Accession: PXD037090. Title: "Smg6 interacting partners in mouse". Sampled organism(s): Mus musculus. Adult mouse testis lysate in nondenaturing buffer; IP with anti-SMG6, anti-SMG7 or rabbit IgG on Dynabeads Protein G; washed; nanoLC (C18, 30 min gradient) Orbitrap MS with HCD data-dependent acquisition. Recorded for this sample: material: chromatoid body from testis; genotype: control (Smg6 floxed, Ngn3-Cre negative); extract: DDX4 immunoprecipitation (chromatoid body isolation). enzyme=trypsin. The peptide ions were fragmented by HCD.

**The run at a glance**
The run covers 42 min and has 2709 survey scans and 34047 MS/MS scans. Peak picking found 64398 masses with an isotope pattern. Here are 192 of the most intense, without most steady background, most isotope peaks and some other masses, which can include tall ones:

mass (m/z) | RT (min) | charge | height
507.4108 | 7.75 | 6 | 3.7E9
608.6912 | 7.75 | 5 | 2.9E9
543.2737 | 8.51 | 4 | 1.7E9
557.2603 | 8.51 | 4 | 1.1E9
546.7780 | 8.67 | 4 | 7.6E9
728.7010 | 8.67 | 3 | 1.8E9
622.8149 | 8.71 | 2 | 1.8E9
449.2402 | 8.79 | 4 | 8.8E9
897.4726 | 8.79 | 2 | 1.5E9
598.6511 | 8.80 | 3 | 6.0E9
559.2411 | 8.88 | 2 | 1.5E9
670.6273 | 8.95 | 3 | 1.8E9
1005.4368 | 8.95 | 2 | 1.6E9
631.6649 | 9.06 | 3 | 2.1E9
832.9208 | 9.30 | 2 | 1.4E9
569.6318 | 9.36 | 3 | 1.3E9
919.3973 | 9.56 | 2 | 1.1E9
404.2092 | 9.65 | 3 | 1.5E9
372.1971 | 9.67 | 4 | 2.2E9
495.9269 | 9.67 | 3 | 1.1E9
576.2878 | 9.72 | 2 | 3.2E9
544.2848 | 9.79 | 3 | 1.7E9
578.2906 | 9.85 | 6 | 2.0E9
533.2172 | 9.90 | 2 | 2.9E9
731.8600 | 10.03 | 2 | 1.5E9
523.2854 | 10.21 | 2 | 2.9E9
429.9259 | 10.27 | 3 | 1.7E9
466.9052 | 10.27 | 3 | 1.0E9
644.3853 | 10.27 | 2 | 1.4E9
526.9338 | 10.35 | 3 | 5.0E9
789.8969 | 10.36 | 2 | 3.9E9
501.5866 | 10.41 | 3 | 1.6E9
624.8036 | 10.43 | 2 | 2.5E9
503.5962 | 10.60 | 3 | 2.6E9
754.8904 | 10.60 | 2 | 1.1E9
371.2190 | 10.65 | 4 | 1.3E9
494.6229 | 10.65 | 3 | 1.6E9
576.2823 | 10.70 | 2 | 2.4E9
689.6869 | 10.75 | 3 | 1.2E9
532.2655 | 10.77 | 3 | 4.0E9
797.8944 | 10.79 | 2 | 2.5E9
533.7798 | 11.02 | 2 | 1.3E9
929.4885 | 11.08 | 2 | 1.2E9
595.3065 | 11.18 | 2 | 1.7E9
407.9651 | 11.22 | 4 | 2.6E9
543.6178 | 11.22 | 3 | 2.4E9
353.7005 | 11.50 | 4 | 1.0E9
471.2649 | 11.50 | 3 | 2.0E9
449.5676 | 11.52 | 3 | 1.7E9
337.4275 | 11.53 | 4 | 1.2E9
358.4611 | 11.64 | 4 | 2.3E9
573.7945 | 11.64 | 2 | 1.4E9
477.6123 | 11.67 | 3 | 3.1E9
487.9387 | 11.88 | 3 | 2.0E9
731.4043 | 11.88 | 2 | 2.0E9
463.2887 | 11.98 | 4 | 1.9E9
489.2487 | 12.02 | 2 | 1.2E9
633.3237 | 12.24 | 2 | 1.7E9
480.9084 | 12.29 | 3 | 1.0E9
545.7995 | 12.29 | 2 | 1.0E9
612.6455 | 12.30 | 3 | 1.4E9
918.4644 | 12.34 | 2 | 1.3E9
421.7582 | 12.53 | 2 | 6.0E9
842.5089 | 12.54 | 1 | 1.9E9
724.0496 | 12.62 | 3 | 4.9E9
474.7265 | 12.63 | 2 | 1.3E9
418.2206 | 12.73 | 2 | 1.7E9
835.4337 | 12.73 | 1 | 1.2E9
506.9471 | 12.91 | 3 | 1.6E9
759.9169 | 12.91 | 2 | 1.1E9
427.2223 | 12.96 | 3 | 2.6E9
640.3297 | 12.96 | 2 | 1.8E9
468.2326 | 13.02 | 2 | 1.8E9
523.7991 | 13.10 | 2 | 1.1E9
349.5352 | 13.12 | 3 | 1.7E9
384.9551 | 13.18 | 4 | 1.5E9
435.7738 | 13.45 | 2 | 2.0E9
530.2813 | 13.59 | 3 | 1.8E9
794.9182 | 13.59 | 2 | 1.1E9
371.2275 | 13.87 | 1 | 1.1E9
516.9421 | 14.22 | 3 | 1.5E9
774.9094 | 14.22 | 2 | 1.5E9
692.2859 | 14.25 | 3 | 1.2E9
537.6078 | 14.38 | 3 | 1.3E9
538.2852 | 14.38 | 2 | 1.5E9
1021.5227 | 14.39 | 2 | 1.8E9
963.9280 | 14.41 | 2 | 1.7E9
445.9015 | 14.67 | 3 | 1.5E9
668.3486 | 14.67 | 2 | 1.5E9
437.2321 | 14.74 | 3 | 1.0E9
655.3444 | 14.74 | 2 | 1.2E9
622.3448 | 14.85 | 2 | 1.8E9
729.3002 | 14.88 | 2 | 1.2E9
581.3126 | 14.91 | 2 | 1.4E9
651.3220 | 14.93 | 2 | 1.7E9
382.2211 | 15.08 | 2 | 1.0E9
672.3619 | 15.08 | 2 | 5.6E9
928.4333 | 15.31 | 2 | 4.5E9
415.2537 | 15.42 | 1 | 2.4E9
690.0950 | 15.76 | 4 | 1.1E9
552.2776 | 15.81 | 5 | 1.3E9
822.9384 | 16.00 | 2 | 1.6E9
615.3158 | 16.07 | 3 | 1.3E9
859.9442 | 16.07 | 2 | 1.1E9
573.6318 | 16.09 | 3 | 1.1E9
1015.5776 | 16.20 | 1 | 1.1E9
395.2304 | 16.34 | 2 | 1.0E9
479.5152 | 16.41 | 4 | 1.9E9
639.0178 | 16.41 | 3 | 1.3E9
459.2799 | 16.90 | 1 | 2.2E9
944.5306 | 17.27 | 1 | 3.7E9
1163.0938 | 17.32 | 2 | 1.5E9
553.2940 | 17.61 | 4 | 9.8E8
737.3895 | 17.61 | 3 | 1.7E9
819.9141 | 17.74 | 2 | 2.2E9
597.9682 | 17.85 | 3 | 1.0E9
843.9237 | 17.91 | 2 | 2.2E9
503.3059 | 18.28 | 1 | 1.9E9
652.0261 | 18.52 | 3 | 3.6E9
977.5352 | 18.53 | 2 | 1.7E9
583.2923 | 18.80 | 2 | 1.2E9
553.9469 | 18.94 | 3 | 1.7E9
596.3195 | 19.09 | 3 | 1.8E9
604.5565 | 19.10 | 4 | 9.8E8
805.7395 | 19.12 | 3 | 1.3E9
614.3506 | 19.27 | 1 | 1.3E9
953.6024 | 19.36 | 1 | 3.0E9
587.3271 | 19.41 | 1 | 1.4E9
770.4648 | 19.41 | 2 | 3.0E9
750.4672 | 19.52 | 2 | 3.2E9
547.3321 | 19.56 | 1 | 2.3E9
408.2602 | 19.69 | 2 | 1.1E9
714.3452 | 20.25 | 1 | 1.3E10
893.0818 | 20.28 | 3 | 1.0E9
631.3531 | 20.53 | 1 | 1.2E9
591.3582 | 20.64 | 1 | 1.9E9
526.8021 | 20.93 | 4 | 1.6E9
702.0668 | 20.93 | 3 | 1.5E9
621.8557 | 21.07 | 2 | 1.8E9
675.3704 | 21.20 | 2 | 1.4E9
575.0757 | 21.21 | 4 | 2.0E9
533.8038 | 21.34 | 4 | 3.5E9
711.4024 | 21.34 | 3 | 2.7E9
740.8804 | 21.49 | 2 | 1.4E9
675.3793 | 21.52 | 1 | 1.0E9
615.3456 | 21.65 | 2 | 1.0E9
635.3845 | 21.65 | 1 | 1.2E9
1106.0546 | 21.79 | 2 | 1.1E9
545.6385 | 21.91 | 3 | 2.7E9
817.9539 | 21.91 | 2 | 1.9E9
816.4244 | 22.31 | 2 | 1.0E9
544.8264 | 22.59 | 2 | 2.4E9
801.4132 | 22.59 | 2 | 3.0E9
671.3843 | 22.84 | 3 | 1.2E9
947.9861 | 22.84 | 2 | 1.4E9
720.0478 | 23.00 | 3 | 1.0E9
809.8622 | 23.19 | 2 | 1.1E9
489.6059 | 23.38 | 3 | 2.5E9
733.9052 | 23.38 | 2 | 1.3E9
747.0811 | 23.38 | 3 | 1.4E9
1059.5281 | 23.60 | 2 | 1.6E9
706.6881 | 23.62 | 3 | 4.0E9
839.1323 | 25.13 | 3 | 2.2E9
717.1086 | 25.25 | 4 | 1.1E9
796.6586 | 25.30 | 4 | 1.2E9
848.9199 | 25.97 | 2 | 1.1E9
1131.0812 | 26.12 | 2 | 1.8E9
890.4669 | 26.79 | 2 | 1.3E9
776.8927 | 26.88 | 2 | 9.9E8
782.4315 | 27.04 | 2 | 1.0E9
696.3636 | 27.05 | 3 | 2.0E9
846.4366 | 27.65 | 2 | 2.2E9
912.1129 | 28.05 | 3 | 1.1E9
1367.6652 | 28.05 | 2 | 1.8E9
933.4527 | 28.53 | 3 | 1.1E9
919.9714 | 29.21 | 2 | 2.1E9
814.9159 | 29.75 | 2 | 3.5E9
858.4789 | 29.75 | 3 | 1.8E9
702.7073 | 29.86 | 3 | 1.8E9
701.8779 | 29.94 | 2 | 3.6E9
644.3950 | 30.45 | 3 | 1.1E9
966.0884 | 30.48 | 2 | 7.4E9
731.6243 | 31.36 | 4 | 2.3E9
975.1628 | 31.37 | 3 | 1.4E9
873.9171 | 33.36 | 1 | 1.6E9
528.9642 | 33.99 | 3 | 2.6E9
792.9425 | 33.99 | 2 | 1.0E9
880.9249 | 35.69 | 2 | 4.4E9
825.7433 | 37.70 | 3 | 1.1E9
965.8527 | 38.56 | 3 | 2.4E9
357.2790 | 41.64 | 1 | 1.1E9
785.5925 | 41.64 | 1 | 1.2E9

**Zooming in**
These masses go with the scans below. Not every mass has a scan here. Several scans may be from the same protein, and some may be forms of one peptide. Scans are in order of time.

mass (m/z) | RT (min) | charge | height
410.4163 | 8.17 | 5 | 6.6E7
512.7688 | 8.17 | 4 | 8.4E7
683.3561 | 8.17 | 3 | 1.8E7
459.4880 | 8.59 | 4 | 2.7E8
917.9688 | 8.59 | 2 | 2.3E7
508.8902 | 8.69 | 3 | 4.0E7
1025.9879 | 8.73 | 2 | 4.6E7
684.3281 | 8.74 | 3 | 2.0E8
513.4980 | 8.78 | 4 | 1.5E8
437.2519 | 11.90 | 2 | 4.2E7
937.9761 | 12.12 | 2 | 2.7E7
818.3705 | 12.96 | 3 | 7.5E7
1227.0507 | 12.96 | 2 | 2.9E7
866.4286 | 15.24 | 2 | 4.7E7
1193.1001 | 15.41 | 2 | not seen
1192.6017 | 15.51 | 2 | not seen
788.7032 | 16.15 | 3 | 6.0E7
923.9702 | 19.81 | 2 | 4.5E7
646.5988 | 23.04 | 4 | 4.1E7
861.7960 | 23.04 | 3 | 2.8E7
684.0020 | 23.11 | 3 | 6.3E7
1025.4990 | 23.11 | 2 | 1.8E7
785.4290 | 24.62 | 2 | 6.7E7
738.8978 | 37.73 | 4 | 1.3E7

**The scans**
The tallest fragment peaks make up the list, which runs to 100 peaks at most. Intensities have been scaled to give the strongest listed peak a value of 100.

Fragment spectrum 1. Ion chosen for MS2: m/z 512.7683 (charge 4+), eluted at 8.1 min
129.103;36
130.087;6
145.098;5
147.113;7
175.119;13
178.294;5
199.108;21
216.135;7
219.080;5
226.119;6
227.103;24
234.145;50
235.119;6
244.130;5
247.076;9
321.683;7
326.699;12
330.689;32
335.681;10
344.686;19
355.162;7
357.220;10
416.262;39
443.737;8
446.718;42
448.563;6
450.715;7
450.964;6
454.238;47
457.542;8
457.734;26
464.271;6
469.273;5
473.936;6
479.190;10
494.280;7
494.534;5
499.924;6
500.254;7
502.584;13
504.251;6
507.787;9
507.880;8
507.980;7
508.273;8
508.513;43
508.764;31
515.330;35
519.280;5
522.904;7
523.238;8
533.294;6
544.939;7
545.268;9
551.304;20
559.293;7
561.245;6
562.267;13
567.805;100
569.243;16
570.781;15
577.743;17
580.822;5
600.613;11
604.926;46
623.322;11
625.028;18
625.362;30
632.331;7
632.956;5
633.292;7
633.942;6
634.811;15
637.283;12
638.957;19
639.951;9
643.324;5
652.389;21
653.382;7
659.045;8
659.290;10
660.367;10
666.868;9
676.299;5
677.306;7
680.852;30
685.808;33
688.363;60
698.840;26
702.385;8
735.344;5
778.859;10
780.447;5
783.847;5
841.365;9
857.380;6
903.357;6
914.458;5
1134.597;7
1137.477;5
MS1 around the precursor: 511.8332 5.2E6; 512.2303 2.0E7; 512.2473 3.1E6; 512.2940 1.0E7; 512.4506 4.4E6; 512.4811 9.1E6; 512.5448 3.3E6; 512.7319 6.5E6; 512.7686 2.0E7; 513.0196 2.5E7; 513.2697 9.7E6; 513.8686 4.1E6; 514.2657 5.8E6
Best candidate: GRHLSHPEPEQQHVIQR
Confidence: secure, 99%
Protein: Apoptotic chromatin condensation inducer in the nucleus (Acin1, Q9JIX8)
What each peak is: y1 = 175.119; internal PE-28 = 199.108; internal PE = 227.103; internal HP = 235.119; y5^2 = 326.699; b6-18^2 = 335.681; b6^2 = 344.686; internal PEQ = 355.162; y3 = 416.262; y11^3 = 454.238; b8^2 = 457.734; b4 = 464.271; internal RHLS = 494.280; y12^3 = 499.924; y12^3 M+1 = 500.254; precursor-17^4 = 508.513; precursor-17^4 M+1 = 508.764; y4 = 515.330; y8^2 = 519.280; b5-18 = 533.294; b14^3 = 544.939; b14^3 M+1 = 545.268; b5 = 551.304; y9-17^2 = 559.293; b10-17^2 = 562.267; y9^2 = 567.805; b10^2 = 570.781; y10-18^2 = 623.322; y10^2 = 632.331; b11^2 = 634.811; y5 = 652.389; a6 = 660.367; y11^2 = 680.852; b6 = 688.363; b12^2 = 698.840; y6 = 780.447; b8 = 914.458; y9 = 1134.597

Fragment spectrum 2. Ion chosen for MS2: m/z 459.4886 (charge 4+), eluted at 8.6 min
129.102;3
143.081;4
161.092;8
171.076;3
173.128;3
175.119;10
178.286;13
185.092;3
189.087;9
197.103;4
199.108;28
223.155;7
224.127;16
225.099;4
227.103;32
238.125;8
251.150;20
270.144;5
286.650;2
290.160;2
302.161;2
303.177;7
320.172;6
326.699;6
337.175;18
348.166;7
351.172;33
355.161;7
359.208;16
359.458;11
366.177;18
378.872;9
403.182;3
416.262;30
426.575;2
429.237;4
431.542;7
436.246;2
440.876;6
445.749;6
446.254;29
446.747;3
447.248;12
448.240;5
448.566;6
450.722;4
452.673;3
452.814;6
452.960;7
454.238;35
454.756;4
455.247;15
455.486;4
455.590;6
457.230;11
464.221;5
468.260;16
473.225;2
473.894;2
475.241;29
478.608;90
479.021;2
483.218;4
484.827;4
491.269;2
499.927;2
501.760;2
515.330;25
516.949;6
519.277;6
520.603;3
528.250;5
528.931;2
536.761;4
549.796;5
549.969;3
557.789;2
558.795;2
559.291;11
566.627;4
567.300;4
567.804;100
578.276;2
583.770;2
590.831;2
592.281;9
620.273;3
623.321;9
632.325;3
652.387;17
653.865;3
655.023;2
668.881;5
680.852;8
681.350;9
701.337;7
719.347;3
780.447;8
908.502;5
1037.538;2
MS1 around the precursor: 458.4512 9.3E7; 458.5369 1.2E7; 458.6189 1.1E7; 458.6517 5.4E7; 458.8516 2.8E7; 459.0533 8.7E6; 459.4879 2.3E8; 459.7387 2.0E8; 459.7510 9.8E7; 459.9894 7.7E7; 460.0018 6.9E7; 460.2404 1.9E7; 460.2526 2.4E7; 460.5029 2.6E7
Relative to scan 1, the neutral mass is about 213.12 Da lighter. Shared peaks include scan 1's y5^2, y6, y8^2, y9^2, y10^2, y11^2, y11^3 and y12^3. Moved by the same mass, divided by the ion's charge: scan 1's b4 to 251.150 (b2 here), b6 to 475.241 (b4 here), b6^2 to 238.125 (b4^2 here), b8 to 701.337 (b6 here), b8^2 to 351.172 (b6^2 here).
Best candidate: HLSHPEPEQQHVIQR
Confidence: secure, 99%
Protein: Apoptotic chromatin condensation inducer in the nucleus (Acin1, Q9JIX8)
What each peak is: y1 = 175.119; internal SH-28 = 197.103; internal PE-28 = 199.108; a2 = 223.155; internal SH = 225.099; internal PE = 227.103; b4^2 = 238.125; b2 = 251.150; b5^2 = 286.650; y2 = 303.177; b3-18 = 320.172; y5^2 = 326.699; b6^2 = 351.172; internal PEQ = 355.161; y9^3 = 378.872; y3 = 416.262; b11^3 = 440.876; a4 = 447.248; y11^3 = 454.238; y7^2 = 454.756; b4-18 = 457.230; b8^2 = 464.221; b12^3 = 473.894; b4 = 475.241; internal PEQQ = 483.218; y12^3 = 499.927; y4 = 515.330; y8^2 = 519.277; b9^2 = 528.250; y13^3 = 528.931; y9-18^2 = 558.795; y9-17^2 = 559.291; y14^3 = 566.627; y9^2 = 567.804; b10-17^2 = 583.770; b10^2 = 592.281; y10-18^2 = 623.321; y10^2 = 632.325; y5 = 652.387; y11^2 = 680.852; y11^2 M+1 = 681.350; b6 = 701.337; internal PEQQHV = 719.347; y6 = 780.447; y7 = 908.502; y8 = 1037.538

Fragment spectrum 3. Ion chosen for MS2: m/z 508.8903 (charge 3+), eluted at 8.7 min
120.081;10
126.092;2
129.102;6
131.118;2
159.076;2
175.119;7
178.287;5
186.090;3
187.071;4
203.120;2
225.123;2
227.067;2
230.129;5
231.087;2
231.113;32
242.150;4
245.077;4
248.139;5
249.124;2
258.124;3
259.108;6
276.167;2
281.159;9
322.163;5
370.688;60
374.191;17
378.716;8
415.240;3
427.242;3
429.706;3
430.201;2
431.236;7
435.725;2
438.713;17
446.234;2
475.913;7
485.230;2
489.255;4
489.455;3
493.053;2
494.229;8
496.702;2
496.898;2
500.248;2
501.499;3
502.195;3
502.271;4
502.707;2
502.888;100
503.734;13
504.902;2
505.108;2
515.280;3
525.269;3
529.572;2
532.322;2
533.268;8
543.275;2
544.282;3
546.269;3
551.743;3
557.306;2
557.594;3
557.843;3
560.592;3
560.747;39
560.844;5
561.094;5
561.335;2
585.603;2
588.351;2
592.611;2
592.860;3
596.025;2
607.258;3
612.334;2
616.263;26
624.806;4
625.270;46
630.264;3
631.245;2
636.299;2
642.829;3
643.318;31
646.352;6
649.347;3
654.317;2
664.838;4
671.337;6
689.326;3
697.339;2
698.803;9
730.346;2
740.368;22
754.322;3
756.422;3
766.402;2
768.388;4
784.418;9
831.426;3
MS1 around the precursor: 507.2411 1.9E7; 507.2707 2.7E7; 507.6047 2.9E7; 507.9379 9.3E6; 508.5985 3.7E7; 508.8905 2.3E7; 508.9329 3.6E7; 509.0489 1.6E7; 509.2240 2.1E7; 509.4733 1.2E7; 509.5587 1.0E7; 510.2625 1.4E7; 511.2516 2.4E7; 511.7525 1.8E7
Best candidate: QFEDEEGEERTR
Confidence: secure, 99%
Protein: Apoptotic chromatin condensation inducer in the nucleus (Acin1, Q9JIX8)
What each peak is: F immonium = 120.081; internal EG-28 = 159.076; y1 = 175.119; internal EG = 187.071; internal ED-18 = 227.067; internal ED = 245.077; a2 = 248.139; b2-18 = 258.124; b2-17 = 259.108; y2 = 276.167; y4^2 = 281.159; y6^2 = 374.191; y3-17 = 415.240; y7-18^2 = 429.706; y7-17^2 = 430.201; y7^2 = 438.713; y8-18^2 = 494.229; b4-18 = 502.195; precursor-18^3 = 502.888; y4-17 = 544.282; y9-18^2 = 551.743; y9^2 = 560.747; y10-18^2 = 616.263; y10^2 = 625.270; y11^2 = 698.803; y6-17 = 730.346

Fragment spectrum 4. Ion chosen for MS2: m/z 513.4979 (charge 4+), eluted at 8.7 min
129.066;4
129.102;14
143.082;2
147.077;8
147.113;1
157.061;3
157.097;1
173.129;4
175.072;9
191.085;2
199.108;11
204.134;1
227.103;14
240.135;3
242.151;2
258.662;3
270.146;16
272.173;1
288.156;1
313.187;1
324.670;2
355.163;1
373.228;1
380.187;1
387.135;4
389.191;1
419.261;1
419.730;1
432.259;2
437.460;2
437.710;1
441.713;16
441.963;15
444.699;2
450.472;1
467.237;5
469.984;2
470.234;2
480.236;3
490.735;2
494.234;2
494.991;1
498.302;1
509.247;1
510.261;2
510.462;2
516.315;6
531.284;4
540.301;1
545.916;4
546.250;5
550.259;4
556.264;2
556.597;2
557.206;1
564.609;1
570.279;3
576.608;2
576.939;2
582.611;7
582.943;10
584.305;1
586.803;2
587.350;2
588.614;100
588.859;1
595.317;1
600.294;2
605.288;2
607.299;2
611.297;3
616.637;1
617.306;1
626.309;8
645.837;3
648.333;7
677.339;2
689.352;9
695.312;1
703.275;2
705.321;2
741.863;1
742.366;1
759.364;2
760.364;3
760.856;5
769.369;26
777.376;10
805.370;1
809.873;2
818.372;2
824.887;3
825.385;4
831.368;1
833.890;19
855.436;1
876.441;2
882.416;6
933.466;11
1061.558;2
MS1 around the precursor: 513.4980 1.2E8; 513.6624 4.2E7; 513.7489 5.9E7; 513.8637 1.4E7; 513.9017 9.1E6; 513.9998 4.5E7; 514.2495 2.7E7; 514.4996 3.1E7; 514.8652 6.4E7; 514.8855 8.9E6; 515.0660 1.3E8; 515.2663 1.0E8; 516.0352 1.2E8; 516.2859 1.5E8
Best candidate: SSLPEC[Carbamidomethyl]STQKGVESEREK
Confidence: secure, 99%
Protein: Apoptotic chromatin condensation inducer in the nucleus (Acin1, Q9JIX8)
What each peak is: y1-18 = 129.102; a2 = 147.077; y1 = 147.113; b2-18 = 157.061; internal GV = 157.097; b2 = 175.072; internal PE-28 = 199.108; internal PE = 227.103; b3-18 = 270.146; b3 = 288.156; y5^2 = 324.670; y6-18^2 = 380.187; internal PEC[Carbamidomethyl] = 387.135; y6^2 = 389.191; y3 = 432.259; y15^4 = 441.713; y15^4 M+1 = 441.963; y8^2 = 467.237; y16^4 = 469.984; y16^4 M+1 = 470.234; precursor-17^4 = 509.247; y9^2 = 531.284; y14^3 = 556.264; y14^3 M+1 = 556.597; y10-17^2 = 586.803; y15^3 = 588.614; y10^2 = 595.317; y16^3 = 626.309; y11^2 = 645.837; y5 = 648.333; y12^2 = 689.352; internal PEC[Carbamidomethyl]STQ = 703.275; y6-18 = 759.364; y13-18^2 = 760.364; y13-17^2 = 760.856; y13^2 = 769.369; y6 = 777.376; y14-18^2 = 824.887; y14-17^2 = 825.385; y14^2 = 833.890; y7 = 876.441; y15^2 = 882.416; y8 = 933.466; y9 = 1061.558

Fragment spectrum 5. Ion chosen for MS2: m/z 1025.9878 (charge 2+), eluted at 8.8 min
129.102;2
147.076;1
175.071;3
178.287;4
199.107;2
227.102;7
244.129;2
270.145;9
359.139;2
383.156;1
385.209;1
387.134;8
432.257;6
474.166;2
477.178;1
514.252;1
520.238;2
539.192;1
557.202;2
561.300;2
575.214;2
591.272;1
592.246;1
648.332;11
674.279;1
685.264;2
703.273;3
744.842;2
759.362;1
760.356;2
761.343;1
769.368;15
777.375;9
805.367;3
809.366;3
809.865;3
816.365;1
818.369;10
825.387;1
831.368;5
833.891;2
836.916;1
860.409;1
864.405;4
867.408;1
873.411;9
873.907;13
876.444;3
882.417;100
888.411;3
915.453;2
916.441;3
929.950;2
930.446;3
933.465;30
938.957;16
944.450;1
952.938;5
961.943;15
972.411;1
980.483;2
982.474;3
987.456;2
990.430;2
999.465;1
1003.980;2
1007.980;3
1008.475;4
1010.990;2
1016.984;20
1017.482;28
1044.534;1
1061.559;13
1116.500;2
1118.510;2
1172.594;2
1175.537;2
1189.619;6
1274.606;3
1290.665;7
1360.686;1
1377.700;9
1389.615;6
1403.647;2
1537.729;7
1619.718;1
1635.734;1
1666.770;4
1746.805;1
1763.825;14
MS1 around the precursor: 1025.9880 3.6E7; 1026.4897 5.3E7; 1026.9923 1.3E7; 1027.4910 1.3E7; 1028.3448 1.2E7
The same neutral mass as scan 4, at another charge and at about the same time. Shared peaks include scan 4's y5, y6, y7, y8, y9, y13^2, y14^2 and y15^2.
Best candidate: SSLPEC[Carbamidomethyl]STQKGVESEREK
Confidence: secure, 99%
Protein: Apoptotic chromatin condensation inducer in the nucleus (Acin1, Q9JIX8)
What each peak is: y1-18 = 129.102; a2 = 147.076; b2 = 175.071; internal PE-28 = 199.107; internal PE = 227.102; b3-18 = 270.145; b4 = 385.209; internal PEC[Carbamidomethyl] = 387.134; y3 = 432.257; internal PEC[Carbamidomethyl]S = 474.166; internal C[Carbamidomethyl]STQ = 477.178; b5 = 514.252; y4 = 561.300; internal PEC[Carbamidomethyl]ST = 575.214; y5 = 648.332; b6 = 674.279; internal PEC[Carbamidomethyl]STQ = 703.273; y6-18 = 759.362; y13^2 = 769.368; y6 = 777.375; y14^2 = 833.891; y15-18^2 = 873.411; y15-17^2 = 873.907; y7 = 876.444; y15^2 = 882.417; b16^2 = 888.411; y8-18 = 915.453; y8-17 = 916.441; y16-18^2 = 929.950; y16-17^2 = 930.446; y8 = 933.465; y16^2 = 938.957; b17^2 = 952.938; b9-18 = 972.411; y17^2 = 982.474; b9 = 990.430; precursor-18^2 = 1016.984; precursor-17^2 = 1017.482; y9-17 = 1044.534; y9 = 1061.559; b10 = 1118.510; y10-17 = 1172.594; b11 = 1175.537; y10 = 1189.619; b12 = 1274.606; y11 = 1290.665; y12 = 1377.700; b13 = 1403.647; y13 = 1537.729; b15 = 1619.718; y14 = 1666.770; y15-17 = 1746.805; y15 = 1763.825

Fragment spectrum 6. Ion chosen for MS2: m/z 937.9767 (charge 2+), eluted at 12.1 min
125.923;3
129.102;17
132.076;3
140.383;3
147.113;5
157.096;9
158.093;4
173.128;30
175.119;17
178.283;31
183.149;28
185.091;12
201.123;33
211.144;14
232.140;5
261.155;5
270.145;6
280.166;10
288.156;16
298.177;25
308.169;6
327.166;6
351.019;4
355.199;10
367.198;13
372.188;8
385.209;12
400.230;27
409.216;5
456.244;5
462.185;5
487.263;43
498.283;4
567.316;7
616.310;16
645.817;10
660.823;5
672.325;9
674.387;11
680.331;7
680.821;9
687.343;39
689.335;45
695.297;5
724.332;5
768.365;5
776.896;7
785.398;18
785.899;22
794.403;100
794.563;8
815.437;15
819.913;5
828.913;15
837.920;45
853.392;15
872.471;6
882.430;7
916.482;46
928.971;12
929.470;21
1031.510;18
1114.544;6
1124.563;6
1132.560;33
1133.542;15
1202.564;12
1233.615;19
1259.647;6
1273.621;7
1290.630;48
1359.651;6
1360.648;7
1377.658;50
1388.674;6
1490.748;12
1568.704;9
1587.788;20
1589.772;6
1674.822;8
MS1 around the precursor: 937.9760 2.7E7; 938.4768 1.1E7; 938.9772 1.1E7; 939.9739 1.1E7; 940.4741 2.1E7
Best candidate: SLSPLSGTTDTKAESPAGR
Confidence: secure, 99%
Protein: Apoptotic chromatin condensation inducer in the nucleus (Acin1, Q9JIX8)
What each peak is: internal SP-28 = 157.096; y1-17 = 158.093; a2 = 173.128; y1 = 175.119; internal PL-28 = 183.149; internal SP = 185.091; b2 = 201.123; internal PL = 211.144; y2 = 232.140; b3-18 = 270.145; internal LSP-18 = 280.166; b3 = 288.156; internal LSP = 298.177; internal PLSG = 355.199; b4-18 = 367.198; b4 = 385.209; y4 = 400.230; internal PLSGT = 456.244; y5 = 487.263; b6-18 = 567.316; y6 = 616.310; y13^2 = 645.817; y14-18^2 = 680.331; y14-17^2 = 680.821; y7 = 687.343; y14^2 = 689.335; y16-18^2 = 785.398; y16-18^2 M+1 = 785.899; y16^2 = 794.403; y8 = 815.437; y17-18^2 = 828.913; y17^2 = 837.920; y9 = 916.482; precursor-18^2 = 928.971; precursor-17^2 = 929.470; y10 = 1031.510; y11-18 = 1114.544; y11 = 1132.560; y12 = 1233.615; b13 = 1259.647; y13 = 1290.630; y14-18 = 1359.651; y14-17 = 1360.648; y14 = 1377.658; y15 = 1490.748; y16 = 1587.788; y17 = 1674.822

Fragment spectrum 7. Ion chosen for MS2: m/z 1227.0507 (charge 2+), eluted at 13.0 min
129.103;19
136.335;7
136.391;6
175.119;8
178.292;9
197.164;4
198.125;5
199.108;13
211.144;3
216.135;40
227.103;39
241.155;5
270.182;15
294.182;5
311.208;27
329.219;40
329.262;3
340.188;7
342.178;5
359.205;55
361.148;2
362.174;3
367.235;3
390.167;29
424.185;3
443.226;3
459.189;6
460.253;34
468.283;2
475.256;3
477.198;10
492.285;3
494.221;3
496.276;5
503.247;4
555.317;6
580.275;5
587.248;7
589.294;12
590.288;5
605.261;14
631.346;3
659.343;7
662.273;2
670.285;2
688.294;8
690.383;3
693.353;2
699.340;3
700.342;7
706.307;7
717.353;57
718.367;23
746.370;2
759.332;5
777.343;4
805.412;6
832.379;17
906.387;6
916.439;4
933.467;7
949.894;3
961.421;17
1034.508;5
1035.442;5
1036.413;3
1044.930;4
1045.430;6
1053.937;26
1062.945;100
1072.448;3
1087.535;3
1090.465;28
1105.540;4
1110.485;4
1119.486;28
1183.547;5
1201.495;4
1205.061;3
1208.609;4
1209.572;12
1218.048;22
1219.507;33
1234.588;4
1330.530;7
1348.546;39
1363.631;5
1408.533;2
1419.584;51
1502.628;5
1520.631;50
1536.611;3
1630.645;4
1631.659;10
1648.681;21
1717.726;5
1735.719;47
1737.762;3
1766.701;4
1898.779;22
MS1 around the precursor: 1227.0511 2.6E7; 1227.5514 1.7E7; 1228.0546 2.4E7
Best candidate: SKLPEYSQTAEEEEDQETPSR
Confidence: secure, 99%
Protein: Apoptotic chromatin condensation inducer in the nucleus (Acin1, Q9JIX8)
What each peak is: y1 = 175.119; b2-18 = 198.125; b2-17 = 199.108; internal LP = 211.144; b2 = 216.135; internal PE = 227.103; b3-18 = 311.208; b3 = 329.219; internal LPE = 340.188; y3-17 = 342.178; y3 = 359.205; internal PEY = 390.167; y4-17 = 443.226; y4 = 460.253; internal KLPE = 468.283; internal PEYS = 477.198; internal LPEY = 503.247; b5 = 555.317; y5 = 589.294; a6 = 690.383; y6-18 = 699.340; internal PEYSQT = 706.307; y6 = 717.353; b6 = 718.367; b7 = 805.412; y7 = 832.379; b8-17 = 916.439; b8 = 933.467; y16^2 = 949.894; y8 = 961.421; b9 = 1034.508; y18-18^2 = 1053.937; y18^2 = 1062.945; y9-18 = 1072.448; b10-18 = 1087.535; y9 = 1090.465; b10 = 1105.540; y19-18^2 = 1110.485; y19^2 = 1119.486; y20^2 = 1183.547; y10-18 = 1201.495; precursor-18^2 = 1218.048; y10 = 1219.507; b11 = 1234.588; y11-18 = 1330.530; y11 = 1348.546; b12 = 1363.631; y12 = 1419.584; y13-18 = 1502.628; y13 = 1520.631; y14-17 = 1631.659; y14 = 1648.681; y15-18 = 1717.726; y15 = 1735.719; y16 = 1898.779

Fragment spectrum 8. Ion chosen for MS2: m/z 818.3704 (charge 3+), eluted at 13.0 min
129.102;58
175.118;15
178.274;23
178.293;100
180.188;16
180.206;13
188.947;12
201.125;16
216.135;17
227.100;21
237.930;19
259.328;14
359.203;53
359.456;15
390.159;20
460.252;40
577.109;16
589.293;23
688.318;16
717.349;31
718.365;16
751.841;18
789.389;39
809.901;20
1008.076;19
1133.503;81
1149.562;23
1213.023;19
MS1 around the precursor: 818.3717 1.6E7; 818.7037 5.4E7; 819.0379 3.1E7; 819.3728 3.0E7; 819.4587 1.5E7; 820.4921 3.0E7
The same neutral mass as scan 7, at another charge and at about the same time. The peaks in common include scan 7's b2, b6, y1, y3, y4, y5 and y6.
Best candidate: SKLPEYSQTAEEEEDQETPSR
Confidence: probable, 90%
Protein: Apoptotic chromatin condensation inducer in the nucleus (Acin1, Q9JIX8)
What each peak is: y1 = 175.118; b2 = 216.135; y3 = 359.203; y4 = 460.252; y5 = 589.293; y6 = 717.349; b6 = 718.365

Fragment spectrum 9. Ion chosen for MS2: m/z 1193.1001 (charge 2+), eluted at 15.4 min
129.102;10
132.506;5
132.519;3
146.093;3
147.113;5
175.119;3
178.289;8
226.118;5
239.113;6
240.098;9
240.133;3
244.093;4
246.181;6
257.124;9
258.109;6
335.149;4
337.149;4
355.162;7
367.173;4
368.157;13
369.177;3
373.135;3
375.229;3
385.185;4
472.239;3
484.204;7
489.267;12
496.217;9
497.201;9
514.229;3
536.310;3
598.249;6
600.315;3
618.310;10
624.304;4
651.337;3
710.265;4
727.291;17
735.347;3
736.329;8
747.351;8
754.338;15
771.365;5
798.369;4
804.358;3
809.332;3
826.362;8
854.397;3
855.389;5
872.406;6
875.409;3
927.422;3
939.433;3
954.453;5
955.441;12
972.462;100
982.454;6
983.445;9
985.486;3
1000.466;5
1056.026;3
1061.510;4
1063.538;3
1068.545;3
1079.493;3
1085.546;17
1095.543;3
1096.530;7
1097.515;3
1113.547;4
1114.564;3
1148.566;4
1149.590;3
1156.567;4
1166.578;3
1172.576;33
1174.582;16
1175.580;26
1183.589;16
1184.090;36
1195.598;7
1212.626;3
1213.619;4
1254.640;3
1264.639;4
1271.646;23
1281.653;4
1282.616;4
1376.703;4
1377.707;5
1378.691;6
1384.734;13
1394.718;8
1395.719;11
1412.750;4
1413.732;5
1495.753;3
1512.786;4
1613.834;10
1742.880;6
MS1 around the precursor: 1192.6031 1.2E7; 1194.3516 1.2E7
Best candidate: QQQEKETQIVSLPQEENEVK isolated at M+1
Confidence: secure, 99%
Protein: Apoptotic chromatin condensation inducer in the nucleus (Acin1, Q9JIX8)
What each peak is: y1-18 = 129.102; y1 = 147.113; internal PQ = 226.118; b2-18 = 239.113; b2-17 = 240.098; internal EN = 244.093; y2 = 246.181; b2 = 257.124; internal QE = 258.109; internal PQE-18 = 337.149; internal PQE = 355.162; b3-18 = 367.173; b3-17 = 368.157; internal EEN = 373.135; y3 = 375.229; b3 = 385.185; y4-17 = 472.239; internal PQEE = 484.204; y4 = 489.267; b4-18 = 496.217; b4-17 = 497.201; b4 = 514.229; internal PQEEN = 598.249; y5 = 618.310; b5-18 = 624.304; internal PQEENE = 727.291; y6 = 747.351; b6-17 = 754.338; b6 = 771.365; b7-18 = 854.397; b7-17 = 855.389; b7 = 872.406; y7 = 875.409; y8-18 = 954.453; y8-17 = 955.441; y8 = 972.462; b8-18 = 982.454; b8-17 = 983.445; b8 = 1000.466; y18-17^2 = 1056.026; b18-17^2 = 1061.510; y9 = 1085.546; b9-18 = 1095.543; b9-17 = 1096.530; b9 = 1113.547; y10 = 1172.576; precursor-18^2 = 1183.589; precursor-17^2 = 1184.090; b10-17 = 1195.598; b10 = 1212.626; b10 M+1 = 1213.619; y11 = 1271.646; b11-18 = 1281.653; b11-17 = 1282.616; y12 = 1384.734; b12-18 = 1394.718; b12-17 = 1395.719; b12 = 1412.750; y13-17 = 1495.753; y13 = 1512.786; y14 = 1613.834; y15 = 1742.880

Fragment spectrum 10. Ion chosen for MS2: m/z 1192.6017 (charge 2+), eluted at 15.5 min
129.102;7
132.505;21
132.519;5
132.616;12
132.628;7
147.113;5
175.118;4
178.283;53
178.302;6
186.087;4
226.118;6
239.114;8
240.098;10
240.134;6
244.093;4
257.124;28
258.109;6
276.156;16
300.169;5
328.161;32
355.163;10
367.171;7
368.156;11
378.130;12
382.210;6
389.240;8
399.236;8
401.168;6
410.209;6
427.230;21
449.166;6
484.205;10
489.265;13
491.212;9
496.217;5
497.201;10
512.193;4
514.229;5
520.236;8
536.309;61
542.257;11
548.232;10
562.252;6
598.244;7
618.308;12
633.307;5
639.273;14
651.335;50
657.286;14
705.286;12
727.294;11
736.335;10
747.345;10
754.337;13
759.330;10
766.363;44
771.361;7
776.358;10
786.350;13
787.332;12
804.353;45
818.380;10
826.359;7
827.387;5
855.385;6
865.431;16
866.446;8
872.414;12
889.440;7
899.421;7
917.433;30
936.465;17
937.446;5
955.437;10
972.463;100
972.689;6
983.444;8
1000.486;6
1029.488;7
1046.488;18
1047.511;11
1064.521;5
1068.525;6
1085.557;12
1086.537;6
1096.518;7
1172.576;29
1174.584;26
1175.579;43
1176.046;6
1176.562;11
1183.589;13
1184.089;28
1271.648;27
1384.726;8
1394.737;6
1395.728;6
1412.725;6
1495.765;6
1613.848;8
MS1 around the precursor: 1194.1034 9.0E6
Best candidate: QQQEKETQIVSLPQEENEVK
Confidence: secure, 99%
Protein: Apoptotic chromatin condensation inducer in the nucleus (Acin1, Q9JIX8)
What each peak is: y1-18 = 129.102; y1 = 147.113; b2-18 = 239.114; b2-17 = 240.098; b2 = 257.124; internal PQE = 355.163; b3-18 = 367.171; b3-17 = 368.156; internal PQEE = 484.205; y4 = 489.265; b4-18 = 496.217; b4-17 = 497.201; b4 = 514.229; internal PQEEN = 598.244; y5 = 618.308; internal PQEENE = 727.294; y6 = 747.345; b6-17 = 754.337; b6 = 771.361; b7-17 = 855.385; b7 = 872.414; y8-17 = 955.437; y8 = 972.463; b8-17 = 983.444; b8 = 1000.486; y18^2 = 1064.521; y9-17 = 1068.525; y9 = 1085.557; b9-17 = 1096.518; y10 = 1172.576; precursor-18^2 = 1183.589; precursor-17^2 = 1184.089; y11 = 1271.648; y12 = 1384.726; b12-18 = 1394.737; b12-17 = 1395.728; b12 = 1412.725; y13-17 = 1495.765; y14 = 1613.848

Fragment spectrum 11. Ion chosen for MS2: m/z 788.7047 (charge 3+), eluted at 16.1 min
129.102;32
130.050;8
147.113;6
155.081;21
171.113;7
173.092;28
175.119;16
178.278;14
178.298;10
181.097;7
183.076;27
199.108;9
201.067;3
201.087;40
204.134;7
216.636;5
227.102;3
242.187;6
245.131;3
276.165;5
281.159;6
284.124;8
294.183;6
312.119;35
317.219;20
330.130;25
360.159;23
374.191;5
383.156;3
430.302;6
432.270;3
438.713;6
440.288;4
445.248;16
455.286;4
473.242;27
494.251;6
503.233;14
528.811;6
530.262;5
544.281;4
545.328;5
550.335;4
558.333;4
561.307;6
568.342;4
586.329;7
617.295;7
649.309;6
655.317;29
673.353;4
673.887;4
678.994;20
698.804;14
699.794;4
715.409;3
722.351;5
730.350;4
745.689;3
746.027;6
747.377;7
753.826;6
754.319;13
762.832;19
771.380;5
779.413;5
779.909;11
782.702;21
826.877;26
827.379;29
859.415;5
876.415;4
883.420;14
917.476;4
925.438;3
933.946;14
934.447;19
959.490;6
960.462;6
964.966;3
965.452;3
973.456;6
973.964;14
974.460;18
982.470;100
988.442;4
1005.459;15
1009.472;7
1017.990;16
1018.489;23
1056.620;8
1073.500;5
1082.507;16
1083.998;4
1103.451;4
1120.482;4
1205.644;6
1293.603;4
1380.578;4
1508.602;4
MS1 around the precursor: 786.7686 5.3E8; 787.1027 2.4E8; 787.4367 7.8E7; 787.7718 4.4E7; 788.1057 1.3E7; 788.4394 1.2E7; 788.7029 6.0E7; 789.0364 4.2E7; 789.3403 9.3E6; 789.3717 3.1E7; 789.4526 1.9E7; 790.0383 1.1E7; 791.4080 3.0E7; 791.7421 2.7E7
Compared with scan 3, this peptide measures about 839.44 Da heavier. The peaks in common include that scan's y1, y2, y4^2, y6^2, y7^2 and y11^2.
Best candidate: EAEAPTLKQFEDEEGEERTR
Confidence: secure, 99%
Protein: Apoptotic chromatin condensation inducer in the nucleus (Acin1, Q9JIX8)
What each peak is: internal PT-28 = 171.113; a2 = 173.092; y1 = 175.119; internal PT-18 = 181.097; b2-18 = 183.076; internal PT = 199.108; b2 = 201.087; y3^2 = 216.636; internal LK = 242.187; y2 = 276.165; y4^2 = 281.159; b3-18 = 312.119; b3 = 330.130; y6^2 = 374.191; b4-18 = 383.156; y3 = 432.270; y7^2 = 438.713; internal PTLK = 440.288; y8^2 = 503.233; y4-17 = 544.281; y4 = 561.307; internal PTLKQ = 568.342; y17^3 = 678.994; y11^2 = 698.804; internal PTLKQF = 715.409; y6-17 = 730.350; y19^3 = 745.689; y19^3 M+1 = 746.027; y6 = 747.377; y12-18^2 = 753.826; y12-17^2 = 754.319; y12^2 = 762.832; precursor-18^3 = 782.702; y13^2 = 826.877; y13^2 M+1 = 827.379; y7 = 876.415; y14^2 = 883.420; y15-17^2 = 925.438; y15^2 = 933.946; y15^2 M+1 = 934.447; y16-18^2 = 973.456; y16-17^2 = 973.964; y16-17^2 M+1 = 974.460; y16^2 = 982.470; y8-17 = 988.442; y8 = 1005.459; y17-17^2 = 1009.472; y17^2 = 1017.990; y17^2 M+1 = 1018.489; y18-18^2 = 1073.500; y18^2 = 1082.507; y9-17 = 1103.451; y9 = 1120.482

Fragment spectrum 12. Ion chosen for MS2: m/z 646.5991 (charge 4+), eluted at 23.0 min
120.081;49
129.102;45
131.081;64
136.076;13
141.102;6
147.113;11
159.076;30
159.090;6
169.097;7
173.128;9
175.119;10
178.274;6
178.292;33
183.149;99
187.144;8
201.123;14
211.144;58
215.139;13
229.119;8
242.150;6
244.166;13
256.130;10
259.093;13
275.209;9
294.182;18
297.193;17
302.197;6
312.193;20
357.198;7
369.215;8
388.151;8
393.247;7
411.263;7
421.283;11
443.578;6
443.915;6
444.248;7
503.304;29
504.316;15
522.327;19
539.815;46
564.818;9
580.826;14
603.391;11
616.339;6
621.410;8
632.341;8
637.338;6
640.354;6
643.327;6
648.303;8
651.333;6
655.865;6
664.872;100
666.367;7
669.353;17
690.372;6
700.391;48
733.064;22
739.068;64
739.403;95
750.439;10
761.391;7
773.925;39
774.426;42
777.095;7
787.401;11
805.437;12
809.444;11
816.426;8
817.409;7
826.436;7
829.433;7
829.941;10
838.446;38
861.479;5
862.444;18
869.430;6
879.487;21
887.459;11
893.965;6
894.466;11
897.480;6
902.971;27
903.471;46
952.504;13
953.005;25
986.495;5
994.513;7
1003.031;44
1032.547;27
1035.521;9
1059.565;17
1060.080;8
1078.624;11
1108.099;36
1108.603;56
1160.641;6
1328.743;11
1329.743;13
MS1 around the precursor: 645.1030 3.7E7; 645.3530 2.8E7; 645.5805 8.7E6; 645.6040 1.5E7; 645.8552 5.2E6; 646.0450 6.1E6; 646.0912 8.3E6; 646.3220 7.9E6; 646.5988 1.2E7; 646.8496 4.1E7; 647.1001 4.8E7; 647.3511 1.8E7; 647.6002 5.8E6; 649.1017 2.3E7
Best candidate: SAPLPLTVEEFAPAKGITEEPMKK
Confidence: secure, 99%
Protein: Apoptotic chromatin condensation inducer in the nucleus (Acin1, Q9JIX8)
What each peak is: F immonium = 120.081; y1-18 = 129.102; a2 = 131.081; internal AP-28 = 141.102; y1 = 147.113; b2 = 159.076; internal AP = 169.097; internal TV-28 = 173.128; internal PL-28 = 183.149; internal LT-28 = 187.144; internal TV = 201.123; internal PL = 211.144; internal LT = 215.139; internal VE = 229.119; b3 = 256.130; internal EE = 259.093; y2 = 275.209; internal PLT-18 = 294.182; internal PAK = 297.193; internal PLT = 312.193; internal PMK = 357.198; b4 = 369.215; internal PLTV = 411.263; internal PLPL = 421.283; y12^3 = 443.578; y12^3 M+1 = 443.915; y12^3 M+2 = 444.248; y4 = 503.304; y10^2 = 580.826; y11^2 = 616.339; y5 = 632.341; y12-18^2 = 655.865; y12^2 = 664.872; internal PLTVEE = 669.353; y13^2 = 700.391; y20^3 = 739.068; y20^3 M+1 = 739.403; y6 = 761.391; y14^2 = 773.925; y14^2 M+1 = 774.426; y15-18^2 = 829.433; y15-17^2 = 829.941; y15^2 = 838.446; b17^2 = 861.479; y7 = 862.444; y16-18^2 = 893.965; y16-17^2 = 894.466; y16^2 = 902.971; y16^2 M+1 = 903.471; y17^2 = 952.504; y17^2 M+1 = 953.005; y18-17^2 = 994.513; y18^2 = 1003.031; y9 = 1032.547; y19^2 = 1059.565; y20^2 = 1108.099; y20^2 M+1 = 1108.603; y10 = 1160.641; y12 = 1328.743; y12 M+1 = 1329.743

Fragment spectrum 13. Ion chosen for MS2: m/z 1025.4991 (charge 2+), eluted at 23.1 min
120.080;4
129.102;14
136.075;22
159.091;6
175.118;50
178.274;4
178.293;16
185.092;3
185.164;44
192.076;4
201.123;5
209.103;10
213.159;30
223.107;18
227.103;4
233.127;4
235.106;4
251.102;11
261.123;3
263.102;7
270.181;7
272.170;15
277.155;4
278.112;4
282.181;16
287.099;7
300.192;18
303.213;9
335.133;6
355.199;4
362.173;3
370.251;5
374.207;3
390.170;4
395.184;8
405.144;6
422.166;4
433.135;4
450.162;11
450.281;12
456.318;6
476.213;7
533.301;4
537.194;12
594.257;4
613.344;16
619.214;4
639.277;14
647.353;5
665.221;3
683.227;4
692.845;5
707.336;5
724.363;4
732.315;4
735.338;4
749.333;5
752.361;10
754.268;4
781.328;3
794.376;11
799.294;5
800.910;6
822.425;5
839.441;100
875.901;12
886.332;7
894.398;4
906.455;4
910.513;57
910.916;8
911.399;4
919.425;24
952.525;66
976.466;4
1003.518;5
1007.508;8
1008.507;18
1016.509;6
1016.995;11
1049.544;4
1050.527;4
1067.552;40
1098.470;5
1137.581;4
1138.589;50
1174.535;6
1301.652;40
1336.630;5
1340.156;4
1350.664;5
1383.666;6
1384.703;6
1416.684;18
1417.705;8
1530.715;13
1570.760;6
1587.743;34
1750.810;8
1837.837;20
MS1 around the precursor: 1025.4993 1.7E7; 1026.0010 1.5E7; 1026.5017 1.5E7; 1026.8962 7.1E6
Best candidate: VISYGNDYADLPEYFKR
Confidence: secure, 99%
Protein: Protein FAM118B (Fam118b, Q8C569)
What each peak is: F immonium = 120.080; Y immonium = 136.075; y1 = 175.118; a2 = 185.164; internal IS = 201.123; b2 = 213.159; internal SY-28 = 223.107; internal PE = 227.103; internal YA = 235.106; internal SY = 251.102; b3-18 = 282.181; internal GND = 287.099; b3 = 300.192; y2 = 303.213; internal YGN = 335.133; internal SYGN = 422.166; internal YGND = 450.162; y3 = 450.281; y4 = 613.344; b7-17 = 732.315; y13^2 = 794.376; y6-17 = 822.425; y6 = 839.441; y14^2 = 875.901; b8-18 = 894.398; y15-17^2 = 910.916; y15^2 = 919.425; y7 = 952.525; precursor-18^2 = 1016.509; precursor-17^2 = 1016.995; y8-18 = 1049.544; y8-17 = 1050.527; y8 = 1067.552; b10 = 1098.470; y9 = 1138.589; y10 = 1301.652; y11 = 1416.684; y12 = 1530.715; y13 = 1587.743; y14 = 1750.810; y15 = 1837.837

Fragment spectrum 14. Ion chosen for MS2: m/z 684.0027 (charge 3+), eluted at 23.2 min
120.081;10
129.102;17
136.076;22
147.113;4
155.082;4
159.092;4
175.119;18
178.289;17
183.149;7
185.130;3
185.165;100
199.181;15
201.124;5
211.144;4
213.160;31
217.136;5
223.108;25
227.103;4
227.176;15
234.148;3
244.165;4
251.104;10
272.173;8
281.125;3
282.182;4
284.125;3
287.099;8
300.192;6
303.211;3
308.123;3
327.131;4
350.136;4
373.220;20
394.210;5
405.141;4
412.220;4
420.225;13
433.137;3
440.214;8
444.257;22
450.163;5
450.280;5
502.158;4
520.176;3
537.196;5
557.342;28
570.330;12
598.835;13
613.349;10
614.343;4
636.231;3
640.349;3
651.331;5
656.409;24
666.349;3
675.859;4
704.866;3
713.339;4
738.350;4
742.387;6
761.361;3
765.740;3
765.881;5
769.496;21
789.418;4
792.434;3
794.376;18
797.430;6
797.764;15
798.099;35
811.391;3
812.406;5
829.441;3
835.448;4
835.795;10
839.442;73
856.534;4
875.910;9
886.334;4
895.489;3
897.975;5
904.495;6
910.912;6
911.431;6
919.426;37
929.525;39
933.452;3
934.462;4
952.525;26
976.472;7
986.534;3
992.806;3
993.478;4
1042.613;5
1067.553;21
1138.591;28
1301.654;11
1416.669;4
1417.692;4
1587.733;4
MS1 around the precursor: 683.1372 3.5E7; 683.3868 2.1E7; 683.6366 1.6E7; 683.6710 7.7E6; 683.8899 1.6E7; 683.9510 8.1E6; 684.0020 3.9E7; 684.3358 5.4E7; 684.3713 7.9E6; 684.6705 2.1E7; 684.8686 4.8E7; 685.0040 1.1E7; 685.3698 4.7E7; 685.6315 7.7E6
Same neutral mass as scan 13, in a different charge state and at about the same time. The peaks in common include scan 13's y8, y9, y10, y11, y13, y13^2, y14^2 and y15^2.
Best candidate: VISYGNDYADLPEYFKR
Confidence: secure, 99%
Protein: Protein FAM118B (Fam118b, Q8C569)
What each peak is: F immonium = 120.081; Y immonium = 136.076; y1 = 175.119; internal LP-28 = 183.149; a2 = 185.165; internal IS = 201.124; internal LP = 211.144; b2 = 213.160; internal SY-28 = 223.108; internal PE = 227.103; internal SY = 251.104; b3-18 = 282.182; internal GND = 287.099; b3 = 300.192; y2 = 303.211; internal SYG = 308.123; internal DYA = 350.136; y6^2 = 420.225; internal YGND = 450.163; y3 = 450.280; y4 = 613.349; y10^2 = 651.331; y5 = 742.387; y13^2 = 794.376; y6 = 839.442; y14^2 = 875.910; y15-17^2 = 910.912; y15^2 = 919.426; y7 = 952.525; y8 = 1067.553; y9 = 1138.591; y10 = 1301.654; y11 = 1416.669; y13 = 1587.733

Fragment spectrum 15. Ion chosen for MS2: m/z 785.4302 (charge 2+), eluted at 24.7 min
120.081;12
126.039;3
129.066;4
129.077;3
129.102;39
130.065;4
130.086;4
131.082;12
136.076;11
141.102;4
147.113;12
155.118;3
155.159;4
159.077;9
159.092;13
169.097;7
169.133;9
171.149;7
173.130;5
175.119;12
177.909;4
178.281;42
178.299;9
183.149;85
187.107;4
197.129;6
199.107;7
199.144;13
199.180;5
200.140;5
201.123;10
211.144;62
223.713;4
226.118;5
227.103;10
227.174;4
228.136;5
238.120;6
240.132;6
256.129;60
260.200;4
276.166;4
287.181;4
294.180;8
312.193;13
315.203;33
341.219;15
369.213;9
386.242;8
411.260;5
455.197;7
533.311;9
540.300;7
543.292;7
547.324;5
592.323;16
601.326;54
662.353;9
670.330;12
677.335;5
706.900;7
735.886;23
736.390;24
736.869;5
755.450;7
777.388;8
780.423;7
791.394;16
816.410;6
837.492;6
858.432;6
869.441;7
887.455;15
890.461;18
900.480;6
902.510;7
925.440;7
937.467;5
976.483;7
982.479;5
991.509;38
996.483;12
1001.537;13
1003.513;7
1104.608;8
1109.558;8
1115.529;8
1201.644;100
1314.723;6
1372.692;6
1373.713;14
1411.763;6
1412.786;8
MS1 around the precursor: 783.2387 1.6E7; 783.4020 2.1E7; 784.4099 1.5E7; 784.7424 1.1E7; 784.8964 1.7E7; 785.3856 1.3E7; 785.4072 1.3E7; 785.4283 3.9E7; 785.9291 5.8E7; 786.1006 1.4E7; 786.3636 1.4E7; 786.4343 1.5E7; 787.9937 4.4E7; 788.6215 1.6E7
Compared with scan 12, this peptide measures about 1013.52 Da lighter. Shared peaks include scan 12's b2, b3, b4 and y1. Moved by the same mass, divided by the ion's charge: scan 12's y20^2 to 601.326 (y11^2 here).
Best candidate: SAPLPLTVEEFAPAK
Confidence: secure, 99%
Protein: Apoptotic chromatin condensation inducer in the nucleus (Acin1, Q9JIX8)
What each peak is: F immonium = 120.081; y1-18 = 129.102; y1-17 = 130.086; a2 = 131.082; y1 = 147.113; b2 = 159.077; y2-18 = 200.140; y2-17 = 201.123; a3 = 228.136; b3-18 = 238.120; b3 = 256.129; internal PLT-18 = 294.180; internal PLT = 312.193; y3 = 315.203; a4 = 341.219; b4 = 369.213; y4 = 386.242; internal PLTV = 411.260; y5 = 533.311; internal PLTVE = 540.300; y11-18^2 = 592.323; y11^2 = 601.326; y6 = 662.353; y7 = 791.394; y8 = 890.461; y9 = 991.509; y10 = 1104.608; y11 = 1201.644; y12 = 1314.723

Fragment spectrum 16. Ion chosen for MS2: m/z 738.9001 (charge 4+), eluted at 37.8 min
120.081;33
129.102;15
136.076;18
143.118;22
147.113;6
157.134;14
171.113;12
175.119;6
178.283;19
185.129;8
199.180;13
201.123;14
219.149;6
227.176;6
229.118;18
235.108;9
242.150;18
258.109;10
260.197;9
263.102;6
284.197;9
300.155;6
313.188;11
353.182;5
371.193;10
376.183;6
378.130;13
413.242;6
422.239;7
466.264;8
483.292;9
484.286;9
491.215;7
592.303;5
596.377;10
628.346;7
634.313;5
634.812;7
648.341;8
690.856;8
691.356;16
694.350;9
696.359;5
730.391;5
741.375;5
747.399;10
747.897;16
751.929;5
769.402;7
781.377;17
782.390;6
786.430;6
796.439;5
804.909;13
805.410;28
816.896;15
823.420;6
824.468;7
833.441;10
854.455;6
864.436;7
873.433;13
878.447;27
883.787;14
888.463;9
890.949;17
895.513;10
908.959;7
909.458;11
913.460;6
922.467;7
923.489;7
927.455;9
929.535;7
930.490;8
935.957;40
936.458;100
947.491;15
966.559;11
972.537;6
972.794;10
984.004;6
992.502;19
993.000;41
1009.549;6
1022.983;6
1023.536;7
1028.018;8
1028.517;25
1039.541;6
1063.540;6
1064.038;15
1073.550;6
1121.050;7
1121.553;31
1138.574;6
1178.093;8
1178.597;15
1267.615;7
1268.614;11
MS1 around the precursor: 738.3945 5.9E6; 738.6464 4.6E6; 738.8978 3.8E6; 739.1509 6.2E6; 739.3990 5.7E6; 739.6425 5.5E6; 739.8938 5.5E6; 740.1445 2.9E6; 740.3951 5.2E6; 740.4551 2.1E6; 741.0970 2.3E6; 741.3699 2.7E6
Best candidate: GLIQALLDAAIDFDLLEDEESKKFQK isolated at M+3
Confidence: probable, 90%
Protein: Protein FAM118B (Fam118b, Q8C569)
What each peak is: F immonium = 120.081; y1-18 = 129.102; a2 = 143.118; y1 = 147.113; b2 = 171.113; internal DAA = 258.109; b3 = 284.197; internal LDA = 300.155; internal IQA = 313.188; internal LDAA = 371.193; internal DFD = 378.130; internal ALLD = 413.242; y3 = 422.239; b5-17 = 466.264; b5 = 483.292; internal IDFD = 491.215; b6 = 596.377; y10^2 = 634.313; y10^2 M+1 = 634.812; y11^2 = 690.856; y11^2 M+1 = 691.356; y12^2 = 747.399; y12^2 M+1 = 747.897; y13^2 = 804.909; y13^2 M+1 = 805.410; y14^2 = 878.447; y15^2 = 935.957; y15^2 M+1 = 936.458; b10 = 966.559; y16^2 = 992.502; y16^2 M+1 = 993.000; y17^2 = 1028.018; y17^2 M+1 = 1028.517; y18^2 = 1063.540; y18^2 M+1 = 1064.038; y19^2 = 1121.050; y9-17 = 1121.553; y9 = 1138.574; y10 = 1267.615; y10 M+1 = 1268.614

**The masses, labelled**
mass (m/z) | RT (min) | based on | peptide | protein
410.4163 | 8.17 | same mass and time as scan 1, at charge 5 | GRHLSHPEPEQQHVIQR | Acin1
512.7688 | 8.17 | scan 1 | GRHLSHPEPEQQHVIQR | Acin1
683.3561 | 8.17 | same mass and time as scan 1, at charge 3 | GRHLSHPEPEQQHVIQR | Acin1
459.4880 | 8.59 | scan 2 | HLSHPEPEQQHVIQR | Acin1
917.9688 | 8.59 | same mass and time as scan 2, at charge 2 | HLSHPEPEQQHVIQR | Acin1
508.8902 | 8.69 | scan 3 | QFEDEEGEERTR | Acin1
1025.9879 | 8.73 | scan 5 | SSLPEC[Carbamidomethyl]STQKGVESEREK | Acin1
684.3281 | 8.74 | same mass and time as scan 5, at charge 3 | SSLPEC[Carbamidomethyl]STQKGVESEREK | Acin1
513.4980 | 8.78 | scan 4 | SSLPEC[Carbamidomethyl]STQKGVESEREK | Acin1
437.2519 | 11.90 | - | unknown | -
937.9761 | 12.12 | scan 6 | SLSPLSGTTDTKAESPAGR | Acin1
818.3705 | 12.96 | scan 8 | SKLPEYSQTAEEEEDQETPSR | Acin1
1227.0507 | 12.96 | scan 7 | SKLPEYSQTAEEEEDQETPSR | Acin1
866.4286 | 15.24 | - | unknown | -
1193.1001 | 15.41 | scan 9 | QQQEKETQIVSLPQEENEVK isolated at M+1 | Acin1
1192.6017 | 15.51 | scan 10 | QQQEKETQIVSLPQEENEVK | Acin1
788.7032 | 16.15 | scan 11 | EAEAPTLKQFEDEEGEERTR | Acin1
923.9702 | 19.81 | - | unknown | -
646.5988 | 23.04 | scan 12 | SAPLPLTVEEFAPAKGITEEPMKK | Acin1
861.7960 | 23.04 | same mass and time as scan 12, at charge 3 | SAPLPLTVEEFAPAKGITEEPMKK | Acin1
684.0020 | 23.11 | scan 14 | VISYGNDYADLPEYFKR | Fam118b
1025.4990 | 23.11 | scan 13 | VISYGNDYADLPEYFKR | Fam118b
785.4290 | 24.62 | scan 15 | SAPLPLTVEEFAPAK | Acin1
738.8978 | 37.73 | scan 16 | GLIQALLDAAIDFDLLEDEESKKFQK isolated at M+3 | Fam118b

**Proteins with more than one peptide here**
- Scans 1, 2, 3, 4, 5, 6, 7, 8, 9, 10, 11, 12 and 15: 10 peptides of Apoptotic chromatin condensation inducer in the nucleus (Acin1, Q9JIX8). These scans cover residues 236-256, 297-316, 359-378, 477-495, 508-549 and 706-722 of its 1338 residues.
- Scans 13, 14 and 16: 2 peptides of Protein FAM118B (Fam118b, Q8C569). These scans cover residues 67-92 and 300-316 of its 351 residues.